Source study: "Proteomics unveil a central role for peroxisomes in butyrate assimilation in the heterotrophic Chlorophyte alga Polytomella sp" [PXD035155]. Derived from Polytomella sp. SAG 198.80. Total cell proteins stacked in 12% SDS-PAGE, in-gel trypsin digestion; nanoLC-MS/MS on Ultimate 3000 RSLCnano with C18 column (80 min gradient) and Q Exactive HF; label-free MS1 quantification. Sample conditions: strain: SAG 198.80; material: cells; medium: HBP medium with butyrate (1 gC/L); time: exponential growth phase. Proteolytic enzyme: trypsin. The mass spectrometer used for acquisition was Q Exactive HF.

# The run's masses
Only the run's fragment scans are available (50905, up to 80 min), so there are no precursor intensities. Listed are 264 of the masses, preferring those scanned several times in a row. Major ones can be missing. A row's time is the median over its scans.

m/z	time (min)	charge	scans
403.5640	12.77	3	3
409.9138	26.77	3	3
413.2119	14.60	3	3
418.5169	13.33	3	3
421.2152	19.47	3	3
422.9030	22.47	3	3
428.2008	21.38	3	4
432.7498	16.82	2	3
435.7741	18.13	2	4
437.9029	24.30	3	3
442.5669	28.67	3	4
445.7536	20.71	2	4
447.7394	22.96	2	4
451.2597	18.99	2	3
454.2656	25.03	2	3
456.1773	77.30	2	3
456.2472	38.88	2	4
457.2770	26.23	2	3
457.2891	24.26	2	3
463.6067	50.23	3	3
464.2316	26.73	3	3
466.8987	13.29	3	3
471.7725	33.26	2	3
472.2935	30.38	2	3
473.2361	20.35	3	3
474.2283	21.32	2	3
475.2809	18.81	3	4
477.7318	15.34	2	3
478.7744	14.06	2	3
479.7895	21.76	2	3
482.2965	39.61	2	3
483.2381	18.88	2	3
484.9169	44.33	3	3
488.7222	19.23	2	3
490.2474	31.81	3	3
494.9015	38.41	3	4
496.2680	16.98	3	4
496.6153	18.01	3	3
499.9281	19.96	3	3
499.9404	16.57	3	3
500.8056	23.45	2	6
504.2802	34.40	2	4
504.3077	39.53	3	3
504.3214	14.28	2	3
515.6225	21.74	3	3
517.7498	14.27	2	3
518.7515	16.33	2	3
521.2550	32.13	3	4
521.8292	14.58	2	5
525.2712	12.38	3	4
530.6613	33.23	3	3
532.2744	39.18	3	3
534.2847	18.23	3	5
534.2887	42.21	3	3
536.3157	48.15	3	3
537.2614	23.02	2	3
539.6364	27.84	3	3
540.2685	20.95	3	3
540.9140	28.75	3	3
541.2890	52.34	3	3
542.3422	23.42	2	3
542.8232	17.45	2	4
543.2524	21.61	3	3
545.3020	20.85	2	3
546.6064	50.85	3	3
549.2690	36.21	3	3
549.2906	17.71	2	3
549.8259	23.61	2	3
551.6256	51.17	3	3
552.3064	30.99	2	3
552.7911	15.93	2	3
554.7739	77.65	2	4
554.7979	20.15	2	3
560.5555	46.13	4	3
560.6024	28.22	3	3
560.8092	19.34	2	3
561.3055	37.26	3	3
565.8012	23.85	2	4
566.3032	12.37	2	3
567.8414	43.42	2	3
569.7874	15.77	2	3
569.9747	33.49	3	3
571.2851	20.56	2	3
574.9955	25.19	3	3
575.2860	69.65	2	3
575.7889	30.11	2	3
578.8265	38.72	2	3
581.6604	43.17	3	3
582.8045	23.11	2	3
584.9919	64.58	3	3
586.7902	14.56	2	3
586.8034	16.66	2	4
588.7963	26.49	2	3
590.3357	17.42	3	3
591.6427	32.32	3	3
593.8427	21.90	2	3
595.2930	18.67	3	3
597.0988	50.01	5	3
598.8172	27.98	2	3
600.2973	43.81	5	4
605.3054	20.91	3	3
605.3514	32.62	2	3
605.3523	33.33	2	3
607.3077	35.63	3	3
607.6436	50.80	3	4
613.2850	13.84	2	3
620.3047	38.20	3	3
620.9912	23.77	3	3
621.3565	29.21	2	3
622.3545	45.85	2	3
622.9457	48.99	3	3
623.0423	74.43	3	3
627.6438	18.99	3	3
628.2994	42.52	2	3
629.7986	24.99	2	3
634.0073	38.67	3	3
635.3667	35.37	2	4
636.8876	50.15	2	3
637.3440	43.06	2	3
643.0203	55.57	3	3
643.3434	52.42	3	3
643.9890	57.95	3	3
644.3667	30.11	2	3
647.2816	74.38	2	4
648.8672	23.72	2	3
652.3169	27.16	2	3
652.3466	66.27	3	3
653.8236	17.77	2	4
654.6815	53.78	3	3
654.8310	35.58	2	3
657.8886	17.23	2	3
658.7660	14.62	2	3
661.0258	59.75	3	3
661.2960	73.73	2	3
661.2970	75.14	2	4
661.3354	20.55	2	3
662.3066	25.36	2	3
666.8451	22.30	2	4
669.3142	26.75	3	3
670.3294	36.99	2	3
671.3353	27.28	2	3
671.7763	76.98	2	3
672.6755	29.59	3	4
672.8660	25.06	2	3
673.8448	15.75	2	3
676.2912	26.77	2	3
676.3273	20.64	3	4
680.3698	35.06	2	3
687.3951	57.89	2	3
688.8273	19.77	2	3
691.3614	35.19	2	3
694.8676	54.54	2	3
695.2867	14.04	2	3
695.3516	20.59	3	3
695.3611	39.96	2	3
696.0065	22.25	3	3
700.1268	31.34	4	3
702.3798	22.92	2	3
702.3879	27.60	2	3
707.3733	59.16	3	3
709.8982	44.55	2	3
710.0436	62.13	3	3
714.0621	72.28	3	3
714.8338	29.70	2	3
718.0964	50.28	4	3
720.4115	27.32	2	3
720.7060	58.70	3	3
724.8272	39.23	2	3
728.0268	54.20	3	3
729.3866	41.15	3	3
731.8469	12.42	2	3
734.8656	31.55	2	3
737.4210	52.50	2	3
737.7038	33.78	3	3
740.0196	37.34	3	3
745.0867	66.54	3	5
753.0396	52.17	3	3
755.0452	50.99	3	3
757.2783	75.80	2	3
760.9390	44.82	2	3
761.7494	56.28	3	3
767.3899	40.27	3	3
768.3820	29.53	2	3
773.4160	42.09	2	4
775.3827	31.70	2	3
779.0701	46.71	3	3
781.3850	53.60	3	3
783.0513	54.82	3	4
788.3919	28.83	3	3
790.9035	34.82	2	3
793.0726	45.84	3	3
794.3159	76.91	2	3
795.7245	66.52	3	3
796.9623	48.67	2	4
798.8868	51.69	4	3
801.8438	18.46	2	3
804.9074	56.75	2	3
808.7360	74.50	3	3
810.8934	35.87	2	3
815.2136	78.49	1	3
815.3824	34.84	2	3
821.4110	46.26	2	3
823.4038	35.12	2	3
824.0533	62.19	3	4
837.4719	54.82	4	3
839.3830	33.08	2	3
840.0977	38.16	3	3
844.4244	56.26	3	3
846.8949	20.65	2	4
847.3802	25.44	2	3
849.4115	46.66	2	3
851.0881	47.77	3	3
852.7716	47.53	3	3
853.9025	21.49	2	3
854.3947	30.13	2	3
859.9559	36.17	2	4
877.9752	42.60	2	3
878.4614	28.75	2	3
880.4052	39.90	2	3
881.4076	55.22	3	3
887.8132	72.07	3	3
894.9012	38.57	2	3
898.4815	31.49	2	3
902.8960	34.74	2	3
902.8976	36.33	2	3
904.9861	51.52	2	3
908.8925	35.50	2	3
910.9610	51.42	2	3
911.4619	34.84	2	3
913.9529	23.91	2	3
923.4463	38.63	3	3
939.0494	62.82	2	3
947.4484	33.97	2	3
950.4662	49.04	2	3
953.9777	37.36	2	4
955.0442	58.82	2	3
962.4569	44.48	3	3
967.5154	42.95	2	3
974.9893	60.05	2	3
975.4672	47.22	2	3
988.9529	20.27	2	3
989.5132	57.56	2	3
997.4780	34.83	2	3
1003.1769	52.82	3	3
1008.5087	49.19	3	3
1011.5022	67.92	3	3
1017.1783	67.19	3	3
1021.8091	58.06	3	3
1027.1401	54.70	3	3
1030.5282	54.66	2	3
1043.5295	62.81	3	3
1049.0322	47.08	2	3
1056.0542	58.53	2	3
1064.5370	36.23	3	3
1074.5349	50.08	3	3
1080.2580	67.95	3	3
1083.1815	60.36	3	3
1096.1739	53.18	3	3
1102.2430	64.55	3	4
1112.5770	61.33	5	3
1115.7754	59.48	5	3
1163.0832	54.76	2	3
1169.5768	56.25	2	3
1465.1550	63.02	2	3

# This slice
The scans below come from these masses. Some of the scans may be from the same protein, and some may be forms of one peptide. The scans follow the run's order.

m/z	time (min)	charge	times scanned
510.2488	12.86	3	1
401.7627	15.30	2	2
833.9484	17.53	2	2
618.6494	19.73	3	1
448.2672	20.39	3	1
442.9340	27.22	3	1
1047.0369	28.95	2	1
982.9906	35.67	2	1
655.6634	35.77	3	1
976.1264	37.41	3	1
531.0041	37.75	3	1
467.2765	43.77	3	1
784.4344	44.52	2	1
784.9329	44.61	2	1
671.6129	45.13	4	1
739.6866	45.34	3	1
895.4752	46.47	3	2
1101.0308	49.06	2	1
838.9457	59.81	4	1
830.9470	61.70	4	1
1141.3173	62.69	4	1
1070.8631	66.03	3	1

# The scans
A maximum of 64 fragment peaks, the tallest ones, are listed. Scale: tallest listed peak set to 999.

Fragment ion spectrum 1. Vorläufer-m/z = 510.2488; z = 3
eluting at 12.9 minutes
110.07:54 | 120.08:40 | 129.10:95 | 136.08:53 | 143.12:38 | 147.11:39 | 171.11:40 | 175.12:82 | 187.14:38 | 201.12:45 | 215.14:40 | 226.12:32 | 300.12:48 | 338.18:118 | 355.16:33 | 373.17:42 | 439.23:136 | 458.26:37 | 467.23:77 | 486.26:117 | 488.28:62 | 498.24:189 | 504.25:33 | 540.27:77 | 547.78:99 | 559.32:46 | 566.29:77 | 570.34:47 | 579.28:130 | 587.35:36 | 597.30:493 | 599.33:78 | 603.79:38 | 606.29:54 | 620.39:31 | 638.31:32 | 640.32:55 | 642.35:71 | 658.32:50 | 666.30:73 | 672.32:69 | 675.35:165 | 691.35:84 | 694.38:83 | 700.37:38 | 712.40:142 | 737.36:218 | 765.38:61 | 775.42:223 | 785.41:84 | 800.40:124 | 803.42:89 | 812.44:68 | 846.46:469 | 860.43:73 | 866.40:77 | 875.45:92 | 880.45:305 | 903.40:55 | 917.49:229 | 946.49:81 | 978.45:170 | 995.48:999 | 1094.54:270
Interpretation: DKEILEGM(ox)GTTYR
Conf.: confident
Other possibilities: nothing close
Source protein: LysM domain-containing protein (PPAR00522_LOCUS1652, A0A7S0UNS3, Polytomella parva)
Annotation: {"136.08": "imm Y", "175.12": "y1", "226.12": "b2-H2O", "338.18": "y2", "355.16": "b3-H2O", "373.17": "b3", "439.23": "y3", "458.26": "a4", "486.26": "b4", "504.25": "precursor-H2O(3+)", "540.27": "y4", "597.30": "y5", "737.36": "y7-CH4SO", "785.41": "b7", "866.40": "y8-CH4SO"}

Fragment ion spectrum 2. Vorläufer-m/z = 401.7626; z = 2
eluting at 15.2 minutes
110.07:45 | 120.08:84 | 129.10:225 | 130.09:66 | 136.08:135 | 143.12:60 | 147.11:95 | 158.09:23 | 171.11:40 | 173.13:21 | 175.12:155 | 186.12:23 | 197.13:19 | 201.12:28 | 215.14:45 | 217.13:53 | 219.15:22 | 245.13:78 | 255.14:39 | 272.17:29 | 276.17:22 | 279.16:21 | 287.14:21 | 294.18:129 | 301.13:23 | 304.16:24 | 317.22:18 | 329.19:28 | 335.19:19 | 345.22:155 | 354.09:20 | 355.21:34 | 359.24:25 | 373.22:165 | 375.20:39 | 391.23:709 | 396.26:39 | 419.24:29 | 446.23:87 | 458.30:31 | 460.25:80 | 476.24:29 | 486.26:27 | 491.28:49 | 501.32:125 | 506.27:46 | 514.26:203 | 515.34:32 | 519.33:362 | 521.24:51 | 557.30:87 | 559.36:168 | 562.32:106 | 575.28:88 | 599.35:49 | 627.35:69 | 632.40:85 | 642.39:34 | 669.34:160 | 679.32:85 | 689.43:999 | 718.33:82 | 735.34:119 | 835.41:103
Interpretation: LGIKPFK
Conf.: confident
Other possibilities: nothing close
Source protein: 60S acidic ribosomal protein P0 (PPAR00522_LOCUS22097, A0A7S0YXH1, Polytomella parva)
Annotation: {"120.08": "imm F", "129.10": "y1-H2O", "130.09": "y1-NH3", "143.12": "a2", "147.11": "y1", "171.11": "b2", "217.13": "PF-CO internal", "245.13": "PF internal", "276.17": "y2-H2O", "294.18": "y2", "345.22": "y6(2+)", "373.22": "y3-H2O", "391.23": "y3", "396.26": "GIKP internal", "501.32": "y4-H2O", "519.33": "y4", "689.43": "y6"}

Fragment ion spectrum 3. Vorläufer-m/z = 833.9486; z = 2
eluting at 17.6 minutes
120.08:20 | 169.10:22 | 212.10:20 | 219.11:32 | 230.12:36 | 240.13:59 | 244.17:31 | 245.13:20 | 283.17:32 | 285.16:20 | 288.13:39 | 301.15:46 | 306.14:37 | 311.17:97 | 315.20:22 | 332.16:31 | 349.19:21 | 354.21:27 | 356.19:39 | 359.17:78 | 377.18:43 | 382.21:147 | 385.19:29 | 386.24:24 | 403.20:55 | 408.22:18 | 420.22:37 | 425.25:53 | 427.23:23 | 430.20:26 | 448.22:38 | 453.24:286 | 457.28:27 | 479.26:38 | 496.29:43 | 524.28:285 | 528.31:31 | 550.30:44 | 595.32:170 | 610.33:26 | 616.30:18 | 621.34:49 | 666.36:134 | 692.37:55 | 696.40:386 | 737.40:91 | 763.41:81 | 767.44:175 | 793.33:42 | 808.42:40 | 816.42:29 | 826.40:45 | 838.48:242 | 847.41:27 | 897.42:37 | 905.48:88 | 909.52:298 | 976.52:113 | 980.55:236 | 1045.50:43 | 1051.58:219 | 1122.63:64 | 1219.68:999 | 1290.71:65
Interpretation: FASAAPAAAAAAPAAAAAPK
Conf.: confident
Other possibilities: nothing close
Source protein: 60S acidic ribosomal protein P0 (PPAR00522_LOCUS22097, A0A7S0YXH1, Polytomella parva)
Annotation: {"120.08": "imm F", "169.10": "AP internal", "219.11": "b2", "240.13": "AAP internal", "244.17": "y2", "285.16": "AAAA internal", "288.13": "b3-H2O", "301.15": "ASAA internal", "306.14": "b3", "311.17": "AAPA internal", "315.20": "y3", "349.19": "a4", "359.17": "b4-H2O", "377.18": "b4", "382.21": "PAAAA internal", "386.24": "y4", "420.22": "a5", "430.20": "b5-H2O", "448.22": "b5", "453.24": "PAAAAA internal", "457.28": "y5", "528.31": "y6", "616.30": "b7", "696.40": "y8", "767.44": "y9", "838.48": "y10", "909.52": "y11", "980.55": "y12", "1051.58": "y13", "1122.63": "y14", "1219.68": "y15", "1290.71": "y16"}

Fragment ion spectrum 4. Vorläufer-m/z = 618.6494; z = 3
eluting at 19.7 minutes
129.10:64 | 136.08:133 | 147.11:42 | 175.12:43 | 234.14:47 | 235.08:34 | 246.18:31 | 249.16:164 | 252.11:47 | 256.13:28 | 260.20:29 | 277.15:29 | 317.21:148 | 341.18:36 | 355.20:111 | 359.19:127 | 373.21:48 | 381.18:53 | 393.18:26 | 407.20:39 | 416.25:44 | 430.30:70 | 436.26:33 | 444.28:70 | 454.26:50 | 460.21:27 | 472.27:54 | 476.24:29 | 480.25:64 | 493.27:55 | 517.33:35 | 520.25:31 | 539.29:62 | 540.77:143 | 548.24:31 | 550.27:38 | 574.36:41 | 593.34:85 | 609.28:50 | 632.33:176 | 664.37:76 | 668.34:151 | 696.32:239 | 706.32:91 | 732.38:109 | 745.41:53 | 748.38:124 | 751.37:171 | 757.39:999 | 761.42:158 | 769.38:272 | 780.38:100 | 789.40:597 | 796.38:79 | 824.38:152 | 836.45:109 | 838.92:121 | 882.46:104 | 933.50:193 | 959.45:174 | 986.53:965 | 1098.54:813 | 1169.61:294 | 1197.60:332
Interpretation: IYPIRGDETISEVM(ox)SK
Conf.: confident
Other possibilities: nothing close
Source protein: LysM domain-containing protein (PPAR00522_LOCUS1652, A0A7S0UNS3, Polytomella parva)
Annotation: {"129.10": "y1-H2O", "136.08": "imm Y", "147.11": "y1", "234.14": "y2", "249.16": "a2", "277.15": "b2", "381.18": "y3", "416.25": "y4-CH4SO", "480.25": "y4", "520.25": "y9(2+)", "696.32": "y6", "745.41": "y7-CH4SO", "757.39": "y14-CH4SO(2+)", "780.38": "y14-H2O(2+)", "789.40": "y14(2+)"}

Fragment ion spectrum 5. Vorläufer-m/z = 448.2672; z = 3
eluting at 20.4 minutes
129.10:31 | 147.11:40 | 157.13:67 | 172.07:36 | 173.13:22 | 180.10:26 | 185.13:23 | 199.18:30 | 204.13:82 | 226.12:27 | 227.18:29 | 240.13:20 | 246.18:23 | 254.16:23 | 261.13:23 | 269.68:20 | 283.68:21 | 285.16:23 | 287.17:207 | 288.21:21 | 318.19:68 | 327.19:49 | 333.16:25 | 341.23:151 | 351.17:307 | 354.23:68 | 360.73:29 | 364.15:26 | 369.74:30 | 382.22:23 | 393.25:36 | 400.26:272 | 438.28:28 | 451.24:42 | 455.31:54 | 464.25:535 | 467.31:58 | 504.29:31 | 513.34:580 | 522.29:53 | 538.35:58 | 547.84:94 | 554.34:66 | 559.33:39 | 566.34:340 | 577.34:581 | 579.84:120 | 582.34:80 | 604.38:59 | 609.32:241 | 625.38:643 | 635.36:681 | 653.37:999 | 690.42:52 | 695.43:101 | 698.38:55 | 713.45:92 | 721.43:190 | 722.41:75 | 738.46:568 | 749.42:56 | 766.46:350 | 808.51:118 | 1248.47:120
Interpretation: ALRPQSIILM(ox)GK
Conf.: confident
Other possibilities: nothing close
Source protein: 60S acidic ribosomal protein P0 (PPAR00522_LOCUS22097, A0A7S0YXH1, Polytomella parva)
Annotation: {"129.10": "y1-H2O", "147.11": "y1", "157.13": "a2", "185.13": "b2", "199.18": "II-CO internal", "204.13": "y2", "226.12": "PQ internal", "227.18": "II internal", "254.16": "RP internal", "261.13": "LM(ox) internal", "283.68": "b5(2+)", "287.17": "y3-CH4SO", "318.19": "b6-H2O(2+)", "327.19": "b6(2+)", "333.16": "y3-H2O", "341.23": "b3", "351.17": "y3", "382.22": "RPQ internal", "400.26": "y4-CH4SO", "438.28": "b4", "464.25": "y4", "513.34": "y5-CH4SO", "538.35": "a5", "547.84": "y10-CH4SO(2+)", "566.34": "b5", "577.34": "y5", "579.84": "y10(2+)", "625.38": "a6", "635.36": "b6-H2O", "653.37": "b6", "690.42": "y6", "713.45": "y7-CH4SO", "738.46": "a7", "766.46": "b7"}

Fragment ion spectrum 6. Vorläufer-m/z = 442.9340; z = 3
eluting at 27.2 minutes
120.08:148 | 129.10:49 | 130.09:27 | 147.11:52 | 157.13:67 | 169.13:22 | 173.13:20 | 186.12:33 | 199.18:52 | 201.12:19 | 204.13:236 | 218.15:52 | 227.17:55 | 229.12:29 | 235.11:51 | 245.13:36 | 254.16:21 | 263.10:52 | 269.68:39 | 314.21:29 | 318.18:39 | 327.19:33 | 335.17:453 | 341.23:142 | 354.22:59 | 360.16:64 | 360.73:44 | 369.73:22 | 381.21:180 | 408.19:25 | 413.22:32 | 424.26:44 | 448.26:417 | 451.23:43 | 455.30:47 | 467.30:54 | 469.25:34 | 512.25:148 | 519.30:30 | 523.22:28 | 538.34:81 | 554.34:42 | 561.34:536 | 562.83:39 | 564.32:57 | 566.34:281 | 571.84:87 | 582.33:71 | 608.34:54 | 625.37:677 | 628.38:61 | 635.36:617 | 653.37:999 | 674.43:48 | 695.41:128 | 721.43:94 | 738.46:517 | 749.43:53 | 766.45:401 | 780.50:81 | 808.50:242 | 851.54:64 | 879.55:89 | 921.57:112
Relative to scan 5, this peptide measures about 16.00 Da lighter. The peaks in common include that scan's b3, b5, b6, b6(2+), b7, y1 and y2. Moved by the same mass, divided by the ion's charge: scan 5's y3 to 335.17, y4 to 448.26, y5 to 561.34, y10(2+) to 571.84.
Interpretation: ALRPQSIILMGK
Conf.: confident
Other possibilities: nothing close
Source protein: 60S acidic ribosomal protein P0 (PPAR00522_LOCUS22097, A0A7S0YXH1, Polytomella parva)
Annotation: {"129.10": "y1-H2O", "130.09": "y1-NH3", "147.11": "y1", "157.13": "a2", "173.13": "SI-CO internal", "186.12": "y2-H2O", "199.18": "II-CO internal", "201.12": "SI internal", "204.13": "y2", "227.17": "II internal", "245.13": "LM internal", "254.16": "RP internal", "314.21": "SII internal", "318.18": "b6-H2O(2+)", "327.19": "b6(2+)", "335.17": "y3", "341.23": "b3", "448.26": "y4", "469.25": "RPQS internal", "538.34": "a5", "561.34": "y5", "562.83": "y10-H2O(2+)", "566.34": "b5", "571.84": "y10(2+)", "582.33": "b11-NH3(2+)", "625.37": "a6", "628.38": "y11(2+)", "635.36": "b6-H2O", "653.37": "b6", "738.46": "a7", "749.43": "b7-NH3", "766.45": "b7", "851.54": "a8", "879.55": "b8"}

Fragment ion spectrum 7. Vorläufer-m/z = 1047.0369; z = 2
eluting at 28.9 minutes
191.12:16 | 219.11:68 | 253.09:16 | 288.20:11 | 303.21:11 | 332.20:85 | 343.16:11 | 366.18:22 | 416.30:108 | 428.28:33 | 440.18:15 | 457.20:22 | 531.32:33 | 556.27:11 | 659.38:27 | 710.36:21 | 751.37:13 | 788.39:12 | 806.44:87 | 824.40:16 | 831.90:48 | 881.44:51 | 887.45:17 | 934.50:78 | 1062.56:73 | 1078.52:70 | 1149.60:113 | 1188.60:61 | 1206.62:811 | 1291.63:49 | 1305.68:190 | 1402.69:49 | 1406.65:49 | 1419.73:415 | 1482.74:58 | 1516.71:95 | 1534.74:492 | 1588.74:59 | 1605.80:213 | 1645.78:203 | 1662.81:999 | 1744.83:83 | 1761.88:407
Interpretation: AFIVGADNVGSQQFQDIRK
Conf.: confident
Other possibilities: nothing close
Source protein: 60S acidic ribosomal protein P0 (PPAR00522_LOCUS22097, A0A7S0YXH1, Polytomella parva)
Annotation: {"191.12": "a2", "219.11": "b2", "303.21": "y2", "332.20": "b3", "343.16": "VGAD internal", "416.30": "y3", "531.32": "y4", "659.38": "y5", "710.36": "y12(2+)", "788.39": "b8", "806.44": "y6", "831.90": "y15(2+)", "881.44": "y16(2+)", "887.45": "b9", "934.50": "y7", "1062.56": "y8", "1149.60": "y9", "1188.60": "y10-H2O", "1206.62": "y10", "1305.68": "y11", "1402.69": "y12-NH3", "1419.73": "y12", "1534.74": "y13", "1588.74": "y14-NH3", "1605.80": "y14", "1645.78": "y15-NH3", "1662.81": "y15", "1744.83": "y16-NH3", "1761.88": "y16"}

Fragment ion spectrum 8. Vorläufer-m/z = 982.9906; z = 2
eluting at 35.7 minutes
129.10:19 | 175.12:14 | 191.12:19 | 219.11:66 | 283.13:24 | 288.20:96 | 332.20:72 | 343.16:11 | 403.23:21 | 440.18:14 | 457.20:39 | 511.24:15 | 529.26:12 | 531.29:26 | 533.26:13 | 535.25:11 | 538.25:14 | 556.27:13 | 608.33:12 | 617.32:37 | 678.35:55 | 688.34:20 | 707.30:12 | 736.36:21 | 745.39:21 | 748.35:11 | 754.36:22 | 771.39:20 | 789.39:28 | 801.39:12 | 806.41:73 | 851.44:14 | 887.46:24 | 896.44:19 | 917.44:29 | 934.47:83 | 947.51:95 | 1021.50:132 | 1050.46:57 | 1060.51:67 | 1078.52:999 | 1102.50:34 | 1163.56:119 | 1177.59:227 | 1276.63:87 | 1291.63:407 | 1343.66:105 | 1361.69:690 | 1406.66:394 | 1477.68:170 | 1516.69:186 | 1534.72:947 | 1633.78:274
Compared with scan 7, this peptide measures about 128.09 Da lighter. Shared peaks include scan 7's b2, b3 and b9. Moved by the same mass: that scan's y2 to 175.12 (y1 here), y3 to 288.20 (y2 here), y4 to 403.23 (y3 here), y5 to 531.29 (y4 here), y6 to 678.35 (y5 here).
Interpretation: AFIVGADNVGSQQFQDIR
Conf.: confident
Other possibilities: nothing close
Source protein: 60S acidic ribosomal protein P0 (PPAR00522_LOCUS22097, A0A7S0YXH1, Polytomella parva)
Annotation: {"175.12": "y1", "191.12": "a2", "219.11": "b2", "288.20": "y2", "332.20": "b3", "343.16": "VGAD internal", "403.23": "y3", "531.29": "y4", "678.35": "y5", "789.39": "y6-NH3", "806.41": "y6", "887.46": "b9", "917.44": "y7-NH3", "934.47": "y7", "1021.50": "y8", "1060.51": "y9-H2O", "1078.52": "y9", "1177.59": "y10", "1291.63": "y11", "1406.66": "y12", "1477.68": "y13", "1534.72": "y14", "1633.78": "y15"}

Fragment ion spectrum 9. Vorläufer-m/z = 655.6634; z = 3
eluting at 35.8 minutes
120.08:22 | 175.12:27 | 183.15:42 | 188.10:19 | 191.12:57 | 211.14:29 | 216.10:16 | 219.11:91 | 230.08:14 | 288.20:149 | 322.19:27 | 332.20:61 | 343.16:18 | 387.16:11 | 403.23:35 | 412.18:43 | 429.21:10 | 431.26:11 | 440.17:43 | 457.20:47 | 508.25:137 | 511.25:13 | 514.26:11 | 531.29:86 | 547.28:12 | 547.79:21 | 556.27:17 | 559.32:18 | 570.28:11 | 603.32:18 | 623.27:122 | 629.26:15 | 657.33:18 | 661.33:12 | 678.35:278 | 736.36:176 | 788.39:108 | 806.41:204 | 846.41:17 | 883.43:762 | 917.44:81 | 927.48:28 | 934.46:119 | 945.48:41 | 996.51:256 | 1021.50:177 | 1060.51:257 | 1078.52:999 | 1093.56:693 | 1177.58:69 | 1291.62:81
The same neutral mass as scan 8, at another charge and at about the same time. The peaks in common include scan 8's y4, y5, y6, y7, y8, y9, y10 and y11.
Interpretation: AFIVGADNVGSQQFQDIR
Conf.: confident
Other possibilities: nothing close
Source protein: 60S acidic ribosomal protein P0 (PPAR00522_LOCUS22097, A0A7S0YXH1, Polytomella parva)
Annotation: {"120.08": "imm F", "175.12": "y1", "191.12": "a2", "219.11": "b2", "230.08": "DN internal", "288.20": "y2", "332.20": "b3", "343.16": "VGAD internal", "403.23": "y3", "431.26": "b4", "514.26": "y4-NH3", "531.29": "y4", "559.32": "b6", "661.33": "y5-NH3", "678.35": "y5", "788.39": "b8", "806.41": "y6", "917.44": "y7-NH3", "934.46": "y7", "1021.50": "y8", "1060.51": "y9-H2O", "1078.52": "y9", "1177.58": "y10", "1291.62": "y11"}
Likely interfering peptide: NTPIFIDGEFR, 2+, precursor 654.83. Ions: b2 216.10, y2 322.19, y4 508.25, y5 623.27, y6 736.36, y7 883.43, y8 996.51, y9 1093.56

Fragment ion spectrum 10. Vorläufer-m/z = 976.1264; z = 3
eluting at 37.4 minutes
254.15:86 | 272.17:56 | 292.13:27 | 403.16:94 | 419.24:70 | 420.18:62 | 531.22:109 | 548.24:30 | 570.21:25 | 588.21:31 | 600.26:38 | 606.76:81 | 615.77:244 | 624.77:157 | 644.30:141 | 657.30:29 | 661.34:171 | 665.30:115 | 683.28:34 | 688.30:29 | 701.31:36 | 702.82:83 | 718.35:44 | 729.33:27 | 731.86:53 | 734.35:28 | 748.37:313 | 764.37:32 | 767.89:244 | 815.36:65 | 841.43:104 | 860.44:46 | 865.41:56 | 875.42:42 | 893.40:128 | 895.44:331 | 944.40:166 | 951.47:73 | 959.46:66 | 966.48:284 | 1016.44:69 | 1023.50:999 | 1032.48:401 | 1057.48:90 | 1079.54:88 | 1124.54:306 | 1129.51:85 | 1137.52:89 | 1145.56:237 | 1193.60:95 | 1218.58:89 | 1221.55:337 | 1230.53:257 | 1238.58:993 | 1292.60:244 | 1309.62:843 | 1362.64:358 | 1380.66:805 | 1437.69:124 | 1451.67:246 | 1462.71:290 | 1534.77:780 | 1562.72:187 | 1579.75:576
Interpretation: QYQQLGDEANTVGAAAANTGAFSNQFPR
Conf.: confident
Other possibilities: nothing close
Source protein: Uncharacterized protein (PPAR00522_LOCUS1566, A0A7S0UQ66, Polytomella parva)
Annotation: {"272.17": "y2", "292.13": "b2", "403.16": "b3-NH3", "419.24": "y3", "420.18": "b3", "531.22": "b4-NH3", "548.24": "b4", "644.30": "b5-NH3", "661.34": "b5", "701.31": "b6-NH3", "718.35": "b6", "748.37": "y6", "815.36": "b7-H2O", "895.44": "y7", "944.40": "b8-H2O", "966.48": "y8", "1016.44": "b9-NH3", "1023.50": "y9", "1124.54": "y10", "1221.55": "y11-NH3", "1230.53": "b11-H2O", "1238.58": "y11", "1292.60": "y12-NH3", "1309.62": "y12", "1362.64": "y13-H2O", "1380.66": "y13", "1562.72": "y16-NH3", "1579.75": "y16"}

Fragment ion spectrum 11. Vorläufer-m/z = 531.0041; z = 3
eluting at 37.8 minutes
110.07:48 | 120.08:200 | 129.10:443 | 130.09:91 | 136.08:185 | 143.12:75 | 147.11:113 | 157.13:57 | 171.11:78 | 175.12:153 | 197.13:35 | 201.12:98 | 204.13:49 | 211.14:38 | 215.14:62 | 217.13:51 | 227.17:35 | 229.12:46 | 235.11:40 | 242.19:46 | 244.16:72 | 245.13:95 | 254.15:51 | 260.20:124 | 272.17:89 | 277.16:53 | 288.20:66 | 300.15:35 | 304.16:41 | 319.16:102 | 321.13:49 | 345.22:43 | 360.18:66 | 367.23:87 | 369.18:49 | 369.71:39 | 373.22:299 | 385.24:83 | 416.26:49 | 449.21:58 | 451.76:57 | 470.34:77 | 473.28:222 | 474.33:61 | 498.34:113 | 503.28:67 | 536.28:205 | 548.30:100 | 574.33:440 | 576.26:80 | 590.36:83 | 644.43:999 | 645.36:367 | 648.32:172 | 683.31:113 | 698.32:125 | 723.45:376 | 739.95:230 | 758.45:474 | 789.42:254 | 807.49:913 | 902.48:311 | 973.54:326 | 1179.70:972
Relative to scan 2, this peptide measures about 788.48 Da heavier. The peaks in common include that scan's b2 and y1. Shifted by that mass: that scan's y3 to 1179.70 (y10 here).
Interpretation: LGIKPFKYGLTLLK
Conf.: confident
Other possibilities: nothing close
Source protein: 60S acidic ribosomal protein P0 (PPAR00522_LOCUS22097, A0A7S0YXH1, Polytomella parva)
Annotation: {"120.08": "imm F", "129.10": "y1-H2O", "130.09": "y1-NH3", "136.08": "imm Y", "143.12": "a2", "147.11": "y1", "171.11": "b2", "242.19": "y2-H2O", "260.20": "y2", "373.22": "KPF internal", "385.24": "GLTL internal", "590.36": "y10(2+)", "644.43": "y6", "807.49": "y7", "1179.70": "y10"}

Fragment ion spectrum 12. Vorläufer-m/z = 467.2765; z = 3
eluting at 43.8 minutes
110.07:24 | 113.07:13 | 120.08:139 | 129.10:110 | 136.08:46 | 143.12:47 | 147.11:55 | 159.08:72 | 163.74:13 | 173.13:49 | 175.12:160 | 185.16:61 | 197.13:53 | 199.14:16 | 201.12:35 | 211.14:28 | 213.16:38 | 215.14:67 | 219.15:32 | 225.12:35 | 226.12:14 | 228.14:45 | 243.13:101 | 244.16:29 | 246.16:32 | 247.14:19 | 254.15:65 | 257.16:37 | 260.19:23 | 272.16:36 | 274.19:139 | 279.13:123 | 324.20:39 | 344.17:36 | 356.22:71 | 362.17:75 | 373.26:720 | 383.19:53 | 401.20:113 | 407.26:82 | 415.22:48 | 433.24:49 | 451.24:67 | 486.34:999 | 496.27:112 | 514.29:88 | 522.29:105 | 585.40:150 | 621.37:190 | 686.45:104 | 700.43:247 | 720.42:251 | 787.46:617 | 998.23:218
Interpretation: GTIEIVSDVIVVR
Conf.: confident
Other possibilities: nothing close
Source protein: 60S acidic ribosomal protein P0 (PPAR00522_LOCUS22097, A0A7S0YXH1, Polytomella parva)
Annotation: {"175.12": "y1", "185.16": "IV-CO internal", "197.13": "TI-H2O internal", "199.14": "VV internal", "213.16": "IV internal", "215.14": "TI internal", "225.12": "IE-H2O internal", "243.13": "IE internal", "244.16": "a3", "254.15": "b3-H2O", "257.16": "y2-NH3", "272.16": "b3", "274.19": "y2", "356.22": "y3-NH3", "373.26": "y3", "383.19": "b4-H2O", "401.20": "b4", "415.22": "IVSD internal", "486.34": "y4", "496.27": "b5-H2O", "514.29": "b5", "585.40": "y5", "621.37": "y11(2+)", "700.43": "y6", "787.46": "y7"}

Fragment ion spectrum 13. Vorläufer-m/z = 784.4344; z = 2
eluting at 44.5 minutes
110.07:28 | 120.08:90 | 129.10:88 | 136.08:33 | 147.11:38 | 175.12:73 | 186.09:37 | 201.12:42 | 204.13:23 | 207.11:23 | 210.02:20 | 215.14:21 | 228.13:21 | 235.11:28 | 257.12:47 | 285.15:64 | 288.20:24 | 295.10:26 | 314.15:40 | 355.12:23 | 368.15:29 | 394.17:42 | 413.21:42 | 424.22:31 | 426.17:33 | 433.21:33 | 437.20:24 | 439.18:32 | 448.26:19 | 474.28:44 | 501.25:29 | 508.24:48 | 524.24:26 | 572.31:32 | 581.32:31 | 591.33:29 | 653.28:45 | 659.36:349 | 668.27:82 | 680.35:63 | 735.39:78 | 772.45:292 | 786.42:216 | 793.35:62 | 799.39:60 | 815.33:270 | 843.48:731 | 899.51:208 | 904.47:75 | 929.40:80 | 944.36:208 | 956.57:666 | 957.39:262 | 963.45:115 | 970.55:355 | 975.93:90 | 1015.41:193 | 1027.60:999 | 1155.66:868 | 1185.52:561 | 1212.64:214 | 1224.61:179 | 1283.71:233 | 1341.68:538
Interpretation: VGQQQALALGQWLR
Conf.: confident
Other possibilities: nothing close
Source protein: Uncharacterized protein (PPAR00522_LOCUS2851, A0A7S0YB21, Polytomella parva)
Annotation: {"129.10": "a2", "175.12": "y1", "186.09": "GQ internal", "257.12": "QQ internal", "285.15": "b3", "288.20": "y2", "314.15": "GQQ internal", "413.21": "b4", "474.28": "y3", "524.24": "b5-NH3", "659.36": "y5", "772.45": "y6", "843.48": "y7", "956.57": "y8", "1027.60": "y9", "1155.66": "y10", "1283.71": "y11"}

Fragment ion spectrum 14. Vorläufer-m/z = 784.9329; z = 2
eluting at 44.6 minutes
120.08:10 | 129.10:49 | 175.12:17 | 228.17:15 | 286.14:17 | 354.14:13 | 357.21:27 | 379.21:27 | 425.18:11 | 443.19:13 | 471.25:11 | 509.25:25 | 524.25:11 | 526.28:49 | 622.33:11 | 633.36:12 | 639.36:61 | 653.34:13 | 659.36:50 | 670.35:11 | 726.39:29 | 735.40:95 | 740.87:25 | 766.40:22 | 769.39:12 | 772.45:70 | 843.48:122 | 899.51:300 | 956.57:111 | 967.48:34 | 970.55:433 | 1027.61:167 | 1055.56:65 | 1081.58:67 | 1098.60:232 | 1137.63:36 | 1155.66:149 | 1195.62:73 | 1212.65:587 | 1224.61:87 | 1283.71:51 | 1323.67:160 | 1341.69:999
Relative to scan 13, the neutral mass is about 1.00 Da heavier. The peaks in common include scan 13's y1, y5, y6, y7, y8, y9, y10 and y11.
Interpretation: VGQ(deam)QQALALGQWLR
Conf.: fairly confident
Other possibilities: nothing close
Source protein: Uncharacterized protein (PPAR00522_LOCUS2851, A0A7S0YB21, Polytomella parva)
Annotation: {"129.10": "a2", "175.12": "y1", "286.14": "b3", "443.19": "GQ(deam)QQ internal", "524.25": "b5-H2O", "659.36": "y5", "726.39": "b7", "735.40": "y13(2+)", "772.45": "y6", "843.48": "y7", "956.57": "y8", "1027.61": "y9", "1155.66": "y10", "1283.71": "y11"}

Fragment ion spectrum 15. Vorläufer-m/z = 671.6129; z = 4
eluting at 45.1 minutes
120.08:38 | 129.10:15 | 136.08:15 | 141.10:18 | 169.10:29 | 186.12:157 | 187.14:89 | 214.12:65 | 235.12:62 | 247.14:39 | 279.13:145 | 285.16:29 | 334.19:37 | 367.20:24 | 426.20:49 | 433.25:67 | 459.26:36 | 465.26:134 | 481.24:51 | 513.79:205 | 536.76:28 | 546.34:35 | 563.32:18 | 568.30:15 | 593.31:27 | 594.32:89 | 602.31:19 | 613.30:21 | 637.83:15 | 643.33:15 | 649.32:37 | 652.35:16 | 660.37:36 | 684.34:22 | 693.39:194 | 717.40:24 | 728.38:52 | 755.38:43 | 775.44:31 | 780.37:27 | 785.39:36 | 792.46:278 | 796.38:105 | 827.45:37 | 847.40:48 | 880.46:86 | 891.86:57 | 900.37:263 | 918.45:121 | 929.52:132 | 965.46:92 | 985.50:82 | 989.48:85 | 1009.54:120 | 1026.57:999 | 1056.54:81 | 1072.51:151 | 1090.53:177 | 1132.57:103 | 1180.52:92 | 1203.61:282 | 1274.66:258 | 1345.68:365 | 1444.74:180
Interpretation: NVAAFSLGAHYATLAAVPHVVINGYK
Conf.: fairly confident
Other possibilities: nothing close
Source protein: 60S acidic ribosomal protein P0 (PPAR00522_LOCUS22097, A0A7S0YXH1, Polytomella parva)
Annotation: {"120.08": "imm F", "129.10": "y1-H2O", "136.08": "imm Y", "186.12": "a2", "214.12": "b2", "235.12": "PH internal", "285.16": "b3", "334.19": "VPH internal", "367.20": "y3", "433.25": "VPHV internal", "465.26": "y8(2+)", "481.24": "y4", "513.79": "y9(2+)", "563.32": "y10(2+)", "594.32": "y5", "693.39": "y6", "775.44": "y7-NH3", "792.46": "y7", "929.52": "y8", "1009.54": "y9-NH3", "1026.57": "y9"}

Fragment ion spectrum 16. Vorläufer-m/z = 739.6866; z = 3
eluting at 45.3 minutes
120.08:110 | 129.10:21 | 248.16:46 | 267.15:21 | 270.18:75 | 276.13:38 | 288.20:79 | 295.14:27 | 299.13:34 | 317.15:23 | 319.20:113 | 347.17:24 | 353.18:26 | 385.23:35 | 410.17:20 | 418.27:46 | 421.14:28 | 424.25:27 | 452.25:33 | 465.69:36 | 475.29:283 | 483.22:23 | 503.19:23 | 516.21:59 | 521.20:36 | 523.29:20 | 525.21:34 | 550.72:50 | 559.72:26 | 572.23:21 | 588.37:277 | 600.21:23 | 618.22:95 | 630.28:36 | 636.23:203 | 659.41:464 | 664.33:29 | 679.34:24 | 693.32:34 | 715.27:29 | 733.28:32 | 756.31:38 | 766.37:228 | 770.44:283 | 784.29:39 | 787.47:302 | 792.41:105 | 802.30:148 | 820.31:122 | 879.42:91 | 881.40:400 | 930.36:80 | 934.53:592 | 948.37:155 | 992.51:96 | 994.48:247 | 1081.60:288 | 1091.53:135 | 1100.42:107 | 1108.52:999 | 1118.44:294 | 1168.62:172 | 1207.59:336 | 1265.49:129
Interpretation: AGSTGM(ox)DPSQTSFFQALGVATK
Conf.: confident
Other possibilities: nothing close
Source protein: 60S acidic ribosomal protein P0 (PPAR00522_LOCUS22097, A0A7S0YXH1, Polytomella parva)
Annotation: {"120.08": "imm F", "129.10": "y1-H2O", "248.16": "y2", "267.15": "FF-CO internal", "270.18": "LGV internal", "276.13": "FQ internal", "295.14": "FF internal", "299.13": "b4-H2O", "317.15": "b4", "319.20": "y3", "347.17": "FQA internal", "385.23": "y8-H2O(2+)", "418.27": "y4", "421.14": "TGM(ox)D internal", "475.29": "y5", "503.19": "b6-H2O", "521.20": "b6", "572.23": "b7-CH4SO", "588.37": "y6", "618.22": "b7-H2O", "636.23": "b7", "659.41": "y7", "715.27": "b8-H2O", "733.28": "b8", "770.44": "y8-NH3", "787.47": "y8", "802.30": "b9-H2O", "820.31": "b9", "930.36": "b10-H2O", "934.53": "y9", "948.37": "b10", "1081.60": "y10", "1118.44": "b12-H2O"}

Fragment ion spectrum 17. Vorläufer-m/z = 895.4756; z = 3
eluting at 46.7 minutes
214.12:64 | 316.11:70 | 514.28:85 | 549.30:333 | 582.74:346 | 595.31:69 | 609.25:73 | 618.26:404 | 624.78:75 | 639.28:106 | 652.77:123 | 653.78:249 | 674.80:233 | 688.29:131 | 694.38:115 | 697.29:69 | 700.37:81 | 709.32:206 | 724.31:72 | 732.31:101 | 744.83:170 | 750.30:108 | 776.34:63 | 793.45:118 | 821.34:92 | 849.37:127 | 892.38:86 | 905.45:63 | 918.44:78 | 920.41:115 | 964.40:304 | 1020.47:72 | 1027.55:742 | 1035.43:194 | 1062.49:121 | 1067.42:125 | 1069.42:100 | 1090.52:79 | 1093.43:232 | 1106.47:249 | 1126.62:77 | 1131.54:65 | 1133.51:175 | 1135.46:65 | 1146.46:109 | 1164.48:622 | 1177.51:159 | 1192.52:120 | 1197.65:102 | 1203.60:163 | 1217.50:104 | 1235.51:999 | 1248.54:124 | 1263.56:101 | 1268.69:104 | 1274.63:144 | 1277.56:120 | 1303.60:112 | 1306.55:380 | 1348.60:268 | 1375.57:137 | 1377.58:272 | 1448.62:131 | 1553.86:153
Relative to scan 15, the neutral mass is about 0.98 Da heavier. The peaks in common include that scan's b2. Shifted by that mass, divided by the ion's charge: scan 15's y5 to 595.31, y6 to 694.38, y7 to 793.45, y9 to 1027.55, y9(2+) to 514.28.
Interpretation: NVAAFSLGAHYATLAAVPHVVIN(deam)GYK
Conf.: leaning
Other possibilities: nothing close
Source protein: 60S acidic ribosomal protein P0 (PPAR00522_LOCUS22097, A0A7S0YXH1, Polytomella parva), if the peptide is right
Annotation: {"214.12": "b2", "514.28": "y9(2+)", "595.31": "y5", "694.38": "y6", "793.45": "y7", "1027.55": "y9", "1126.62": "y10", "1131.54": "b11", "1197.65": "y11", "1268.69": "y12", "1553.86": "y15"}

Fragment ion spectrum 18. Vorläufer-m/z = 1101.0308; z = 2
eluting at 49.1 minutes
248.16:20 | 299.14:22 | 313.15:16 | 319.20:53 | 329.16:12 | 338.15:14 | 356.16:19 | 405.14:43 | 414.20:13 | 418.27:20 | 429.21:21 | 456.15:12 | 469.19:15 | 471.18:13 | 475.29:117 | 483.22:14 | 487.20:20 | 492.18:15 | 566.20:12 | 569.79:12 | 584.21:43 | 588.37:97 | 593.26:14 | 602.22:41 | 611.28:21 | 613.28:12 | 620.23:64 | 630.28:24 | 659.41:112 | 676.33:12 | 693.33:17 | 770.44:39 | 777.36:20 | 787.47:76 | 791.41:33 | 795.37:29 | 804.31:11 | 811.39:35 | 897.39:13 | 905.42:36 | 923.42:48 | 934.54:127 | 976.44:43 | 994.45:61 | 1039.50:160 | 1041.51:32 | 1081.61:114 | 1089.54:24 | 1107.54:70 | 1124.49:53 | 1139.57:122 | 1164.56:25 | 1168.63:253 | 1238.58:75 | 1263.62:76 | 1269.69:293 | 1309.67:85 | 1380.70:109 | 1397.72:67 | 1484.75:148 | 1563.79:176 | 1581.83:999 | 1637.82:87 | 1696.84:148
Compared with scan 16, this peptide measures about 15.99 Da lighter. The peaks in common include scan 16's y3, y4, y5, y6, y7, y8, y9 and y10. Shifted by that mass: that scan's b7 to 620.23, b9 to 804.31.
Interpretation: AGSTGMDPSQTSFFQALGVATK
Conf.: confident
Other possibilities: nothing close
Source protein: 60S acidic ribosomal protein P0 (PPAR00522_LOCUS22097, A0A7S0YXH1, Polytomella parva)
Annotation: {"248.16": "y2", "299.14": "b4-H2O", "313.15": "PSQ internal", "319.20": "y3", "356.16": "b5-H2O", "405.14": "TGMD internal", "414.20": "PSQT internal", "418.27": "y4", "475.29": "y5", "483.22": "TSFF internal", "487.20": "b6-H2O", "588.37": "y6", "602.22": "b7-H2O", "620.23": "b7", "659.41": "y7", "770.44": "y8-NH3", "787.47": "y8", "791.41": "y15(2+)", "804.31": "b9", "934.54": "y9", "1081.61": "y10", "1168.63": "y11", "1269.69": "y12", "1380.70": "y13-NH3", "1581.83": "y15", "1696.84": "y16"}

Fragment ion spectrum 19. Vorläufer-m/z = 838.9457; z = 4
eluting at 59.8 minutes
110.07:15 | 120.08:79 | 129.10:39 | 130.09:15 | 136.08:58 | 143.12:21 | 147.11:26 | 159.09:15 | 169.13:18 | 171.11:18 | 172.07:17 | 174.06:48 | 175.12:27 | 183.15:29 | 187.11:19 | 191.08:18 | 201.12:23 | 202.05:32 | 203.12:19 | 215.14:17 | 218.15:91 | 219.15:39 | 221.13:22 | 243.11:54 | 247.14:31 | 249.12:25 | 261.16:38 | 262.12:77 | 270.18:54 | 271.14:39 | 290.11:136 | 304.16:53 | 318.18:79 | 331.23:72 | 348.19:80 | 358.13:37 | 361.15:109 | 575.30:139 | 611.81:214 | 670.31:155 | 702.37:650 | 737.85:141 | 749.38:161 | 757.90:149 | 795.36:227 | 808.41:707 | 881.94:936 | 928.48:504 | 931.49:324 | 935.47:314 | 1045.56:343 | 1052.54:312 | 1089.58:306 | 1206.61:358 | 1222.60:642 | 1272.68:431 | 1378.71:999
Interpretation: W(diox)AALLDHLVGNVGIVFTNQDLNQVKDEIAK
Conf.: tentative
Other possibilities: nothing close
Source protein: 60S acidic ribosomal protein P0 (PPAR00522_LOCUS22097, A0A7S0YXH1, Polytomella parva), if the peptide is right
Annotation: {"110.07": "imm H", "120.08": "imm F", "129.10": "y1-H2O", "130.09": "y1-NH3", "143.12": "GI-CO internal", "147.11": "y1", "159.09": "imm W", "171.11": "GI internal", "172.07": "GN internal", "191.08": "a1", "201.12": "y2-NH3", "218.15": "y2", "219.15": "VF-CO internal", "221.13": "FT-CO internal", "243.11": "NQ internal", "247.14": "VF internal", "249.12": "FT internal", "262.12": "a2", "270.18": "LVG internal", "271.14": "VGN internal", "290.11": "b2", "331.23": "y3", "348.19": "VFT internal", "358.13": "NQD internal", "361.15": "b3", "575.30": "y5", "611.81": "b11(2+)", "749.38": "y13-NH3(2+)", "757.90": "y13(2+)", "808.41": "y14(2+)", "881.94": "y15(2+)", "931.49": "y16(2+)", "1045.56": "y29(3+)", "1272.68": "y11", "1378.71": "b13"}

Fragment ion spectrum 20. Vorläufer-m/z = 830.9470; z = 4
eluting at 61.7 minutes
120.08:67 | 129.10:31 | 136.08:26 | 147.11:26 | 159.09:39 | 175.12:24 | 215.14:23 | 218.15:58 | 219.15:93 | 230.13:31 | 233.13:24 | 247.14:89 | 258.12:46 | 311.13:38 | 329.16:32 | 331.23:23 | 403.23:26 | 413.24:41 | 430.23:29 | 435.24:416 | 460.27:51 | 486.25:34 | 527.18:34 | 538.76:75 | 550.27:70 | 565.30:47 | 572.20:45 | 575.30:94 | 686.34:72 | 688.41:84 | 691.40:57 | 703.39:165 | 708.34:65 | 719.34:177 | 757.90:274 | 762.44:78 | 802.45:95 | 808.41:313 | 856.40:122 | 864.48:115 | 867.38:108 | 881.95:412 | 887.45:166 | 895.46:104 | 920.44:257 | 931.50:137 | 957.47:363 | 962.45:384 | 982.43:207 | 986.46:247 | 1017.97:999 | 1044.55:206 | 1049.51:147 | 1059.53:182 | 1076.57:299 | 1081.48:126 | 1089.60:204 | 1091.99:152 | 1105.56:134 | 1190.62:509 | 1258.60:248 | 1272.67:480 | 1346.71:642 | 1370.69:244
Interpretation: WAALLDHLVGNVGIVFTNQDLNQVKDEIAK
Conf.: confident
Other possibilities: nothing close
Source protein: 60S acidic ribosomal protein P0 (PPAR00522_LOCUS22097, A0A7S0YXH1, Polytomella parva)
Annotation: {"120.08": "imm F", "129.10": "y1-H2O", "147.11": "y1", "159.09": "imm W", "218.15": "y2", "230.13": "a2", "258.12": "b2", "329.16": "b3", "331.23": "y3", "460.27": "y4", "486.25": "KDEI internal", "575.30": "y5", "703.39": "y6", "757.90": "y13(2+)", "802.45": "y7", "808.41": "y14(2+)", "881.95": "y15(2+)", "931.50": "y16(2+)", "1044.55": "y9", "1076.57": "b10", "1190.62": "b11", "1272.67": "y11", "1346.71": "b13"}

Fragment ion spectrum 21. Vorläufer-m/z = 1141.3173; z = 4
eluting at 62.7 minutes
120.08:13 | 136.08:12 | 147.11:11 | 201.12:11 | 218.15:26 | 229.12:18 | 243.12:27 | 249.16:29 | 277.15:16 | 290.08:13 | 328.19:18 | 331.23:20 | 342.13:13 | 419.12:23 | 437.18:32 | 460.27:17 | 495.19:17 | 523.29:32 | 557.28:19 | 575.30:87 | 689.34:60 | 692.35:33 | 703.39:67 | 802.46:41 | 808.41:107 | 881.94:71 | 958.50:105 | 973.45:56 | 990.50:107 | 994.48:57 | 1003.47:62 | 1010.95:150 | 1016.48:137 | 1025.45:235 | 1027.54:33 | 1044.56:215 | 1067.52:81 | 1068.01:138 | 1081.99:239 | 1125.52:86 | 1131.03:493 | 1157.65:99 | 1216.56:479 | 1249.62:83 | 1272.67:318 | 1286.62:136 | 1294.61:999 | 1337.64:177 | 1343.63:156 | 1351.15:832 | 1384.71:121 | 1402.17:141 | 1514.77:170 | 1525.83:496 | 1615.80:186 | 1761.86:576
Interpretation: IYC(cam)EETGDNKW(diox)AALLDHLVGNVGIVFTNQDLNQVKDEIAK
Conf.: doubtful
Other possibilities: nothing close
Source protein: 60S acidic ribosomal protein P0 (PPAR00522_LOCUS22097, A0A7S0YXH1, Polytomella parva), if the peptide is right
Annotation: {"120.08": "imm F", "136.08": "imm Y", "147.11": "y1", "201.12": "y2-NH3", "218.15": "y2", "229.12": "LD internal", "249.16": "a2", "277.15": "b2", "290.08": "C(cam)E internal", "331.23": "y3", "419.12": "C(cam)EE internal", "437.18": "b3", "460.27": "y4", "575.30": "y5", "692.35": "y12-NH3(2+)", "703.39": "y6", "802.46": "y7", "808.41": "y14(2+)", "881.94": "y15(2+)", "1027.54": "y9-NH3", "1044.56": "y9", "1131.03": "b19(2+)", "1157.65": "y10", "1216.56": "b21(2+)", "1272.67": "y11", "1294.61": "b23(2+)", "1351.15": "b24(2+)", "1514.77": "y13", "1615.80": "y14"}

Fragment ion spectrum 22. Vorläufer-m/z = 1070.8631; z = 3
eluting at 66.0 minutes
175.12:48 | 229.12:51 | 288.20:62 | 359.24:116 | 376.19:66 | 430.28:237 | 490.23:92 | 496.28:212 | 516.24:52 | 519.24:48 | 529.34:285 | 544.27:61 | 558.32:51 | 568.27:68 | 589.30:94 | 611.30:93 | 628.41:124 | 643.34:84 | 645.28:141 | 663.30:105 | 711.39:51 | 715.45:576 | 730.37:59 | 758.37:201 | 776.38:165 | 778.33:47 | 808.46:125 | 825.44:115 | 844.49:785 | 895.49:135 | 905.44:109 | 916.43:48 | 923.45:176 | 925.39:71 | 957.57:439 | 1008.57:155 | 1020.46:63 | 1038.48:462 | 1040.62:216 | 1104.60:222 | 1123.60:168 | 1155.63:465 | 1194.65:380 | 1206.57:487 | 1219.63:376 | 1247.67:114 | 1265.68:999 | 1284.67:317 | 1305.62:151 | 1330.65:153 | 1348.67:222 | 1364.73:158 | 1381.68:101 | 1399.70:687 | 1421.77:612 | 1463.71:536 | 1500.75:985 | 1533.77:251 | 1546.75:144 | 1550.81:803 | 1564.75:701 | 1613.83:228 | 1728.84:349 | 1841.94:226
Interpretation: IFEEGSLFDPAVLDITDEDM(ox)LESVVAAIR
Conf.: confident
Other possibilities: nothing close
Source protein: 60S acidic ribosomal protein P0 (PPAR00522_LOCUS22097, A0A7S0YXH1, Polytomella parva)
Annotation: {"175.12": "y1", "229.12": "LD internal", "288.20": "y2", "359.24": "y3", "376.19": "LFD internal", "430.28": "y4", "496.28": "PAVLD internal", "519.24": "b4", "529.34": "y5", "628.41": "y6", "645.28": "b6-H2O", "663.30": "b6", "715.45": "y7", "758.37": "b7-H2O", "776.38": "b7", "844.49": "y8", "905.44": "b8-H2O", "923.45": "b8", "957.57": "y9", "1020.46": "b9-H2O", "1038.48": "b9", "1104.60": "y10", "1155.63": "y11-CH4SO", "1206.57": "b11", "1219.63": "y11", "1284.67": "y12-CH4SO", "1305.62": "b12", "1330.65": "y12-H2O", "1348.67": "y12", "1399.70": "y13-CH4SO", "1463.71": "y13", "1500.75": "y14-CH4SO", "1546.75": "y14-H2O", "1564.75": "y14", "1613.83": "y15-CH4SO", "1841.94": "y17-CH4SO"}

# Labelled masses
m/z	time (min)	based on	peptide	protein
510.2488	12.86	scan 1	DKEILEGM(ox)GTTYR	LysM domain-containing protein (A0A7S0UNS3)
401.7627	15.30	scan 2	LGIKPFK	60S acidic ribosomal protein P0 (A0A7S0YXH1)
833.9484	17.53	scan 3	FASAAPAAAAAAPAAAAAPK	60S acidic ribosomal protein P0 (A0A7S0YXH1)
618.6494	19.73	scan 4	IYPIRGDETISEVM(ox)SK	LysM domain-containing protein (A0A7S0UNS3)
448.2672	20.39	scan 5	ALRPQSIILM(ox)GK	60S acidic ribosomal protein P0 (A0A7S0YXH1)
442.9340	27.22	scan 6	ALRPQSIILMGK	60S acidic ribosomal protein P0 (A0A7S0YXH1)
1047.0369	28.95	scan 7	AFIVGADNVGSQQFQDIRK	60S acidic ribosomal protein P0 (A0A7S0YXH1)
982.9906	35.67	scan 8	AFIVGADNVGSQQFQDIR	60S acidic ribosomal protein P0 (A0A7S0YXH1)
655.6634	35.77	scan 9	AFIVGADNVGSQQFQDIR	60S acidic ribosomal protein P0 (A0A7S0YXH1)
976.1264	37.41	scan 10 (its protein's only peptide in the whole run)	QYQQLGDEANTVGAAAANTGAFSNQFPR	Uncharacterized protein (A0A7S0UQ66) (rests on one peptide)
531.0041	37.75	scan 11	LGIKPFKYGLTLLK	60S acidic ribosomal protein P0 (A0A7S0YXH1)
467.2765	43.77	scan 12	GTIEIVSDVIVVR	60S acidic ribosomal protein P0 (A0A7S0YXH1)
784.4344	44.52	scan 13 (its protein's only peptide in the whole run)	VGQQQALALGQWLR	Uncharacterized protein (A0A7S0YB21) (rests on one peptide)
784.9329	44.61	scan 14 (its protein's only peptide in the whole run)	VGQ(deam)QQALALGQWLR	Uncharacterized protein (A0A7S0YB21) (rests on one peptide)
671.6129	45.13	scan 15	NVAAFSLGAHYATLAAVPHVVINGYK	60S acidic ribosomal protein P0 (A0A7S0YXH1)
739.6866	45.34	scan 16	AGSTGM(ox)DPSQTSFFQALGVATK	60S acidic ribosomal protein P0 (A0A7S0YXH1)
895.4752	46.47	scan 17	NVAAFSLGAHYATLAAVPHVVIN(deam)GYK (uncertain)	60S acidic ribosomal protein P0 (A0A7S0YXH1), if the peptide is right
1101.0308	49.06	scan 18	AGSTGMDPSQTSFFQALGVATK	60S acidic ribosomal protein P0 (A0A7S0YXH1)
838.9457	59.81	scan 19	W(diox)AALLDHLVGNVGIVFTNQDLNQVKDEIAK (only a guess)	60S acidic ribosomal protein P0 (A0A7S0YXH1), if the peptide is right
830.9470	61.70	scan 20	WAALLDHLVGNVGIVFTNQDLNQVKDEIAK	60S acidic ribosomal protein P0 (A0A7S0YXH1)
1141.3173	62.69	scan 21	IYC(cam)EETGDNKW(diox)AALLDHLVGNVGIVFTNQDLNQVKDEIAK (only a guess)	60S acidic ribosomal protein P0 (A0A7S0YXH1), if the peptide is right
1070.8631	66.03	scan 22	IFEEGSLFDPAVLDITDEDM(ox)LESVVAAIR	60S acidic ribosomal protein P0 (A0A7S0YXH1)

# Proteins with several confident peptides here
- Scans 1 and 4: 2 peptides of LysM domain-containing protein (PPAR00522_LOCUS1652, A0A7S0UNS3, Polytomella parva). These scans cover residues 100-128 of its 217 residues.
- Scans 2, 3, 5, 6, 7, 8, 9, 11, 12, 15, 16, 18, 20 and 22: 11 peptides of 60S acidic ribosomal protein P0 (PPAR00522_LOCUS22097, A0A7S0YXH1, Polytomella parva). These scans cover residues 27-57, 77-106, 127-148, 152-164, 180-248 and 277-296 of its 314 residues. Scans 17, 19 and 21 may belong here too.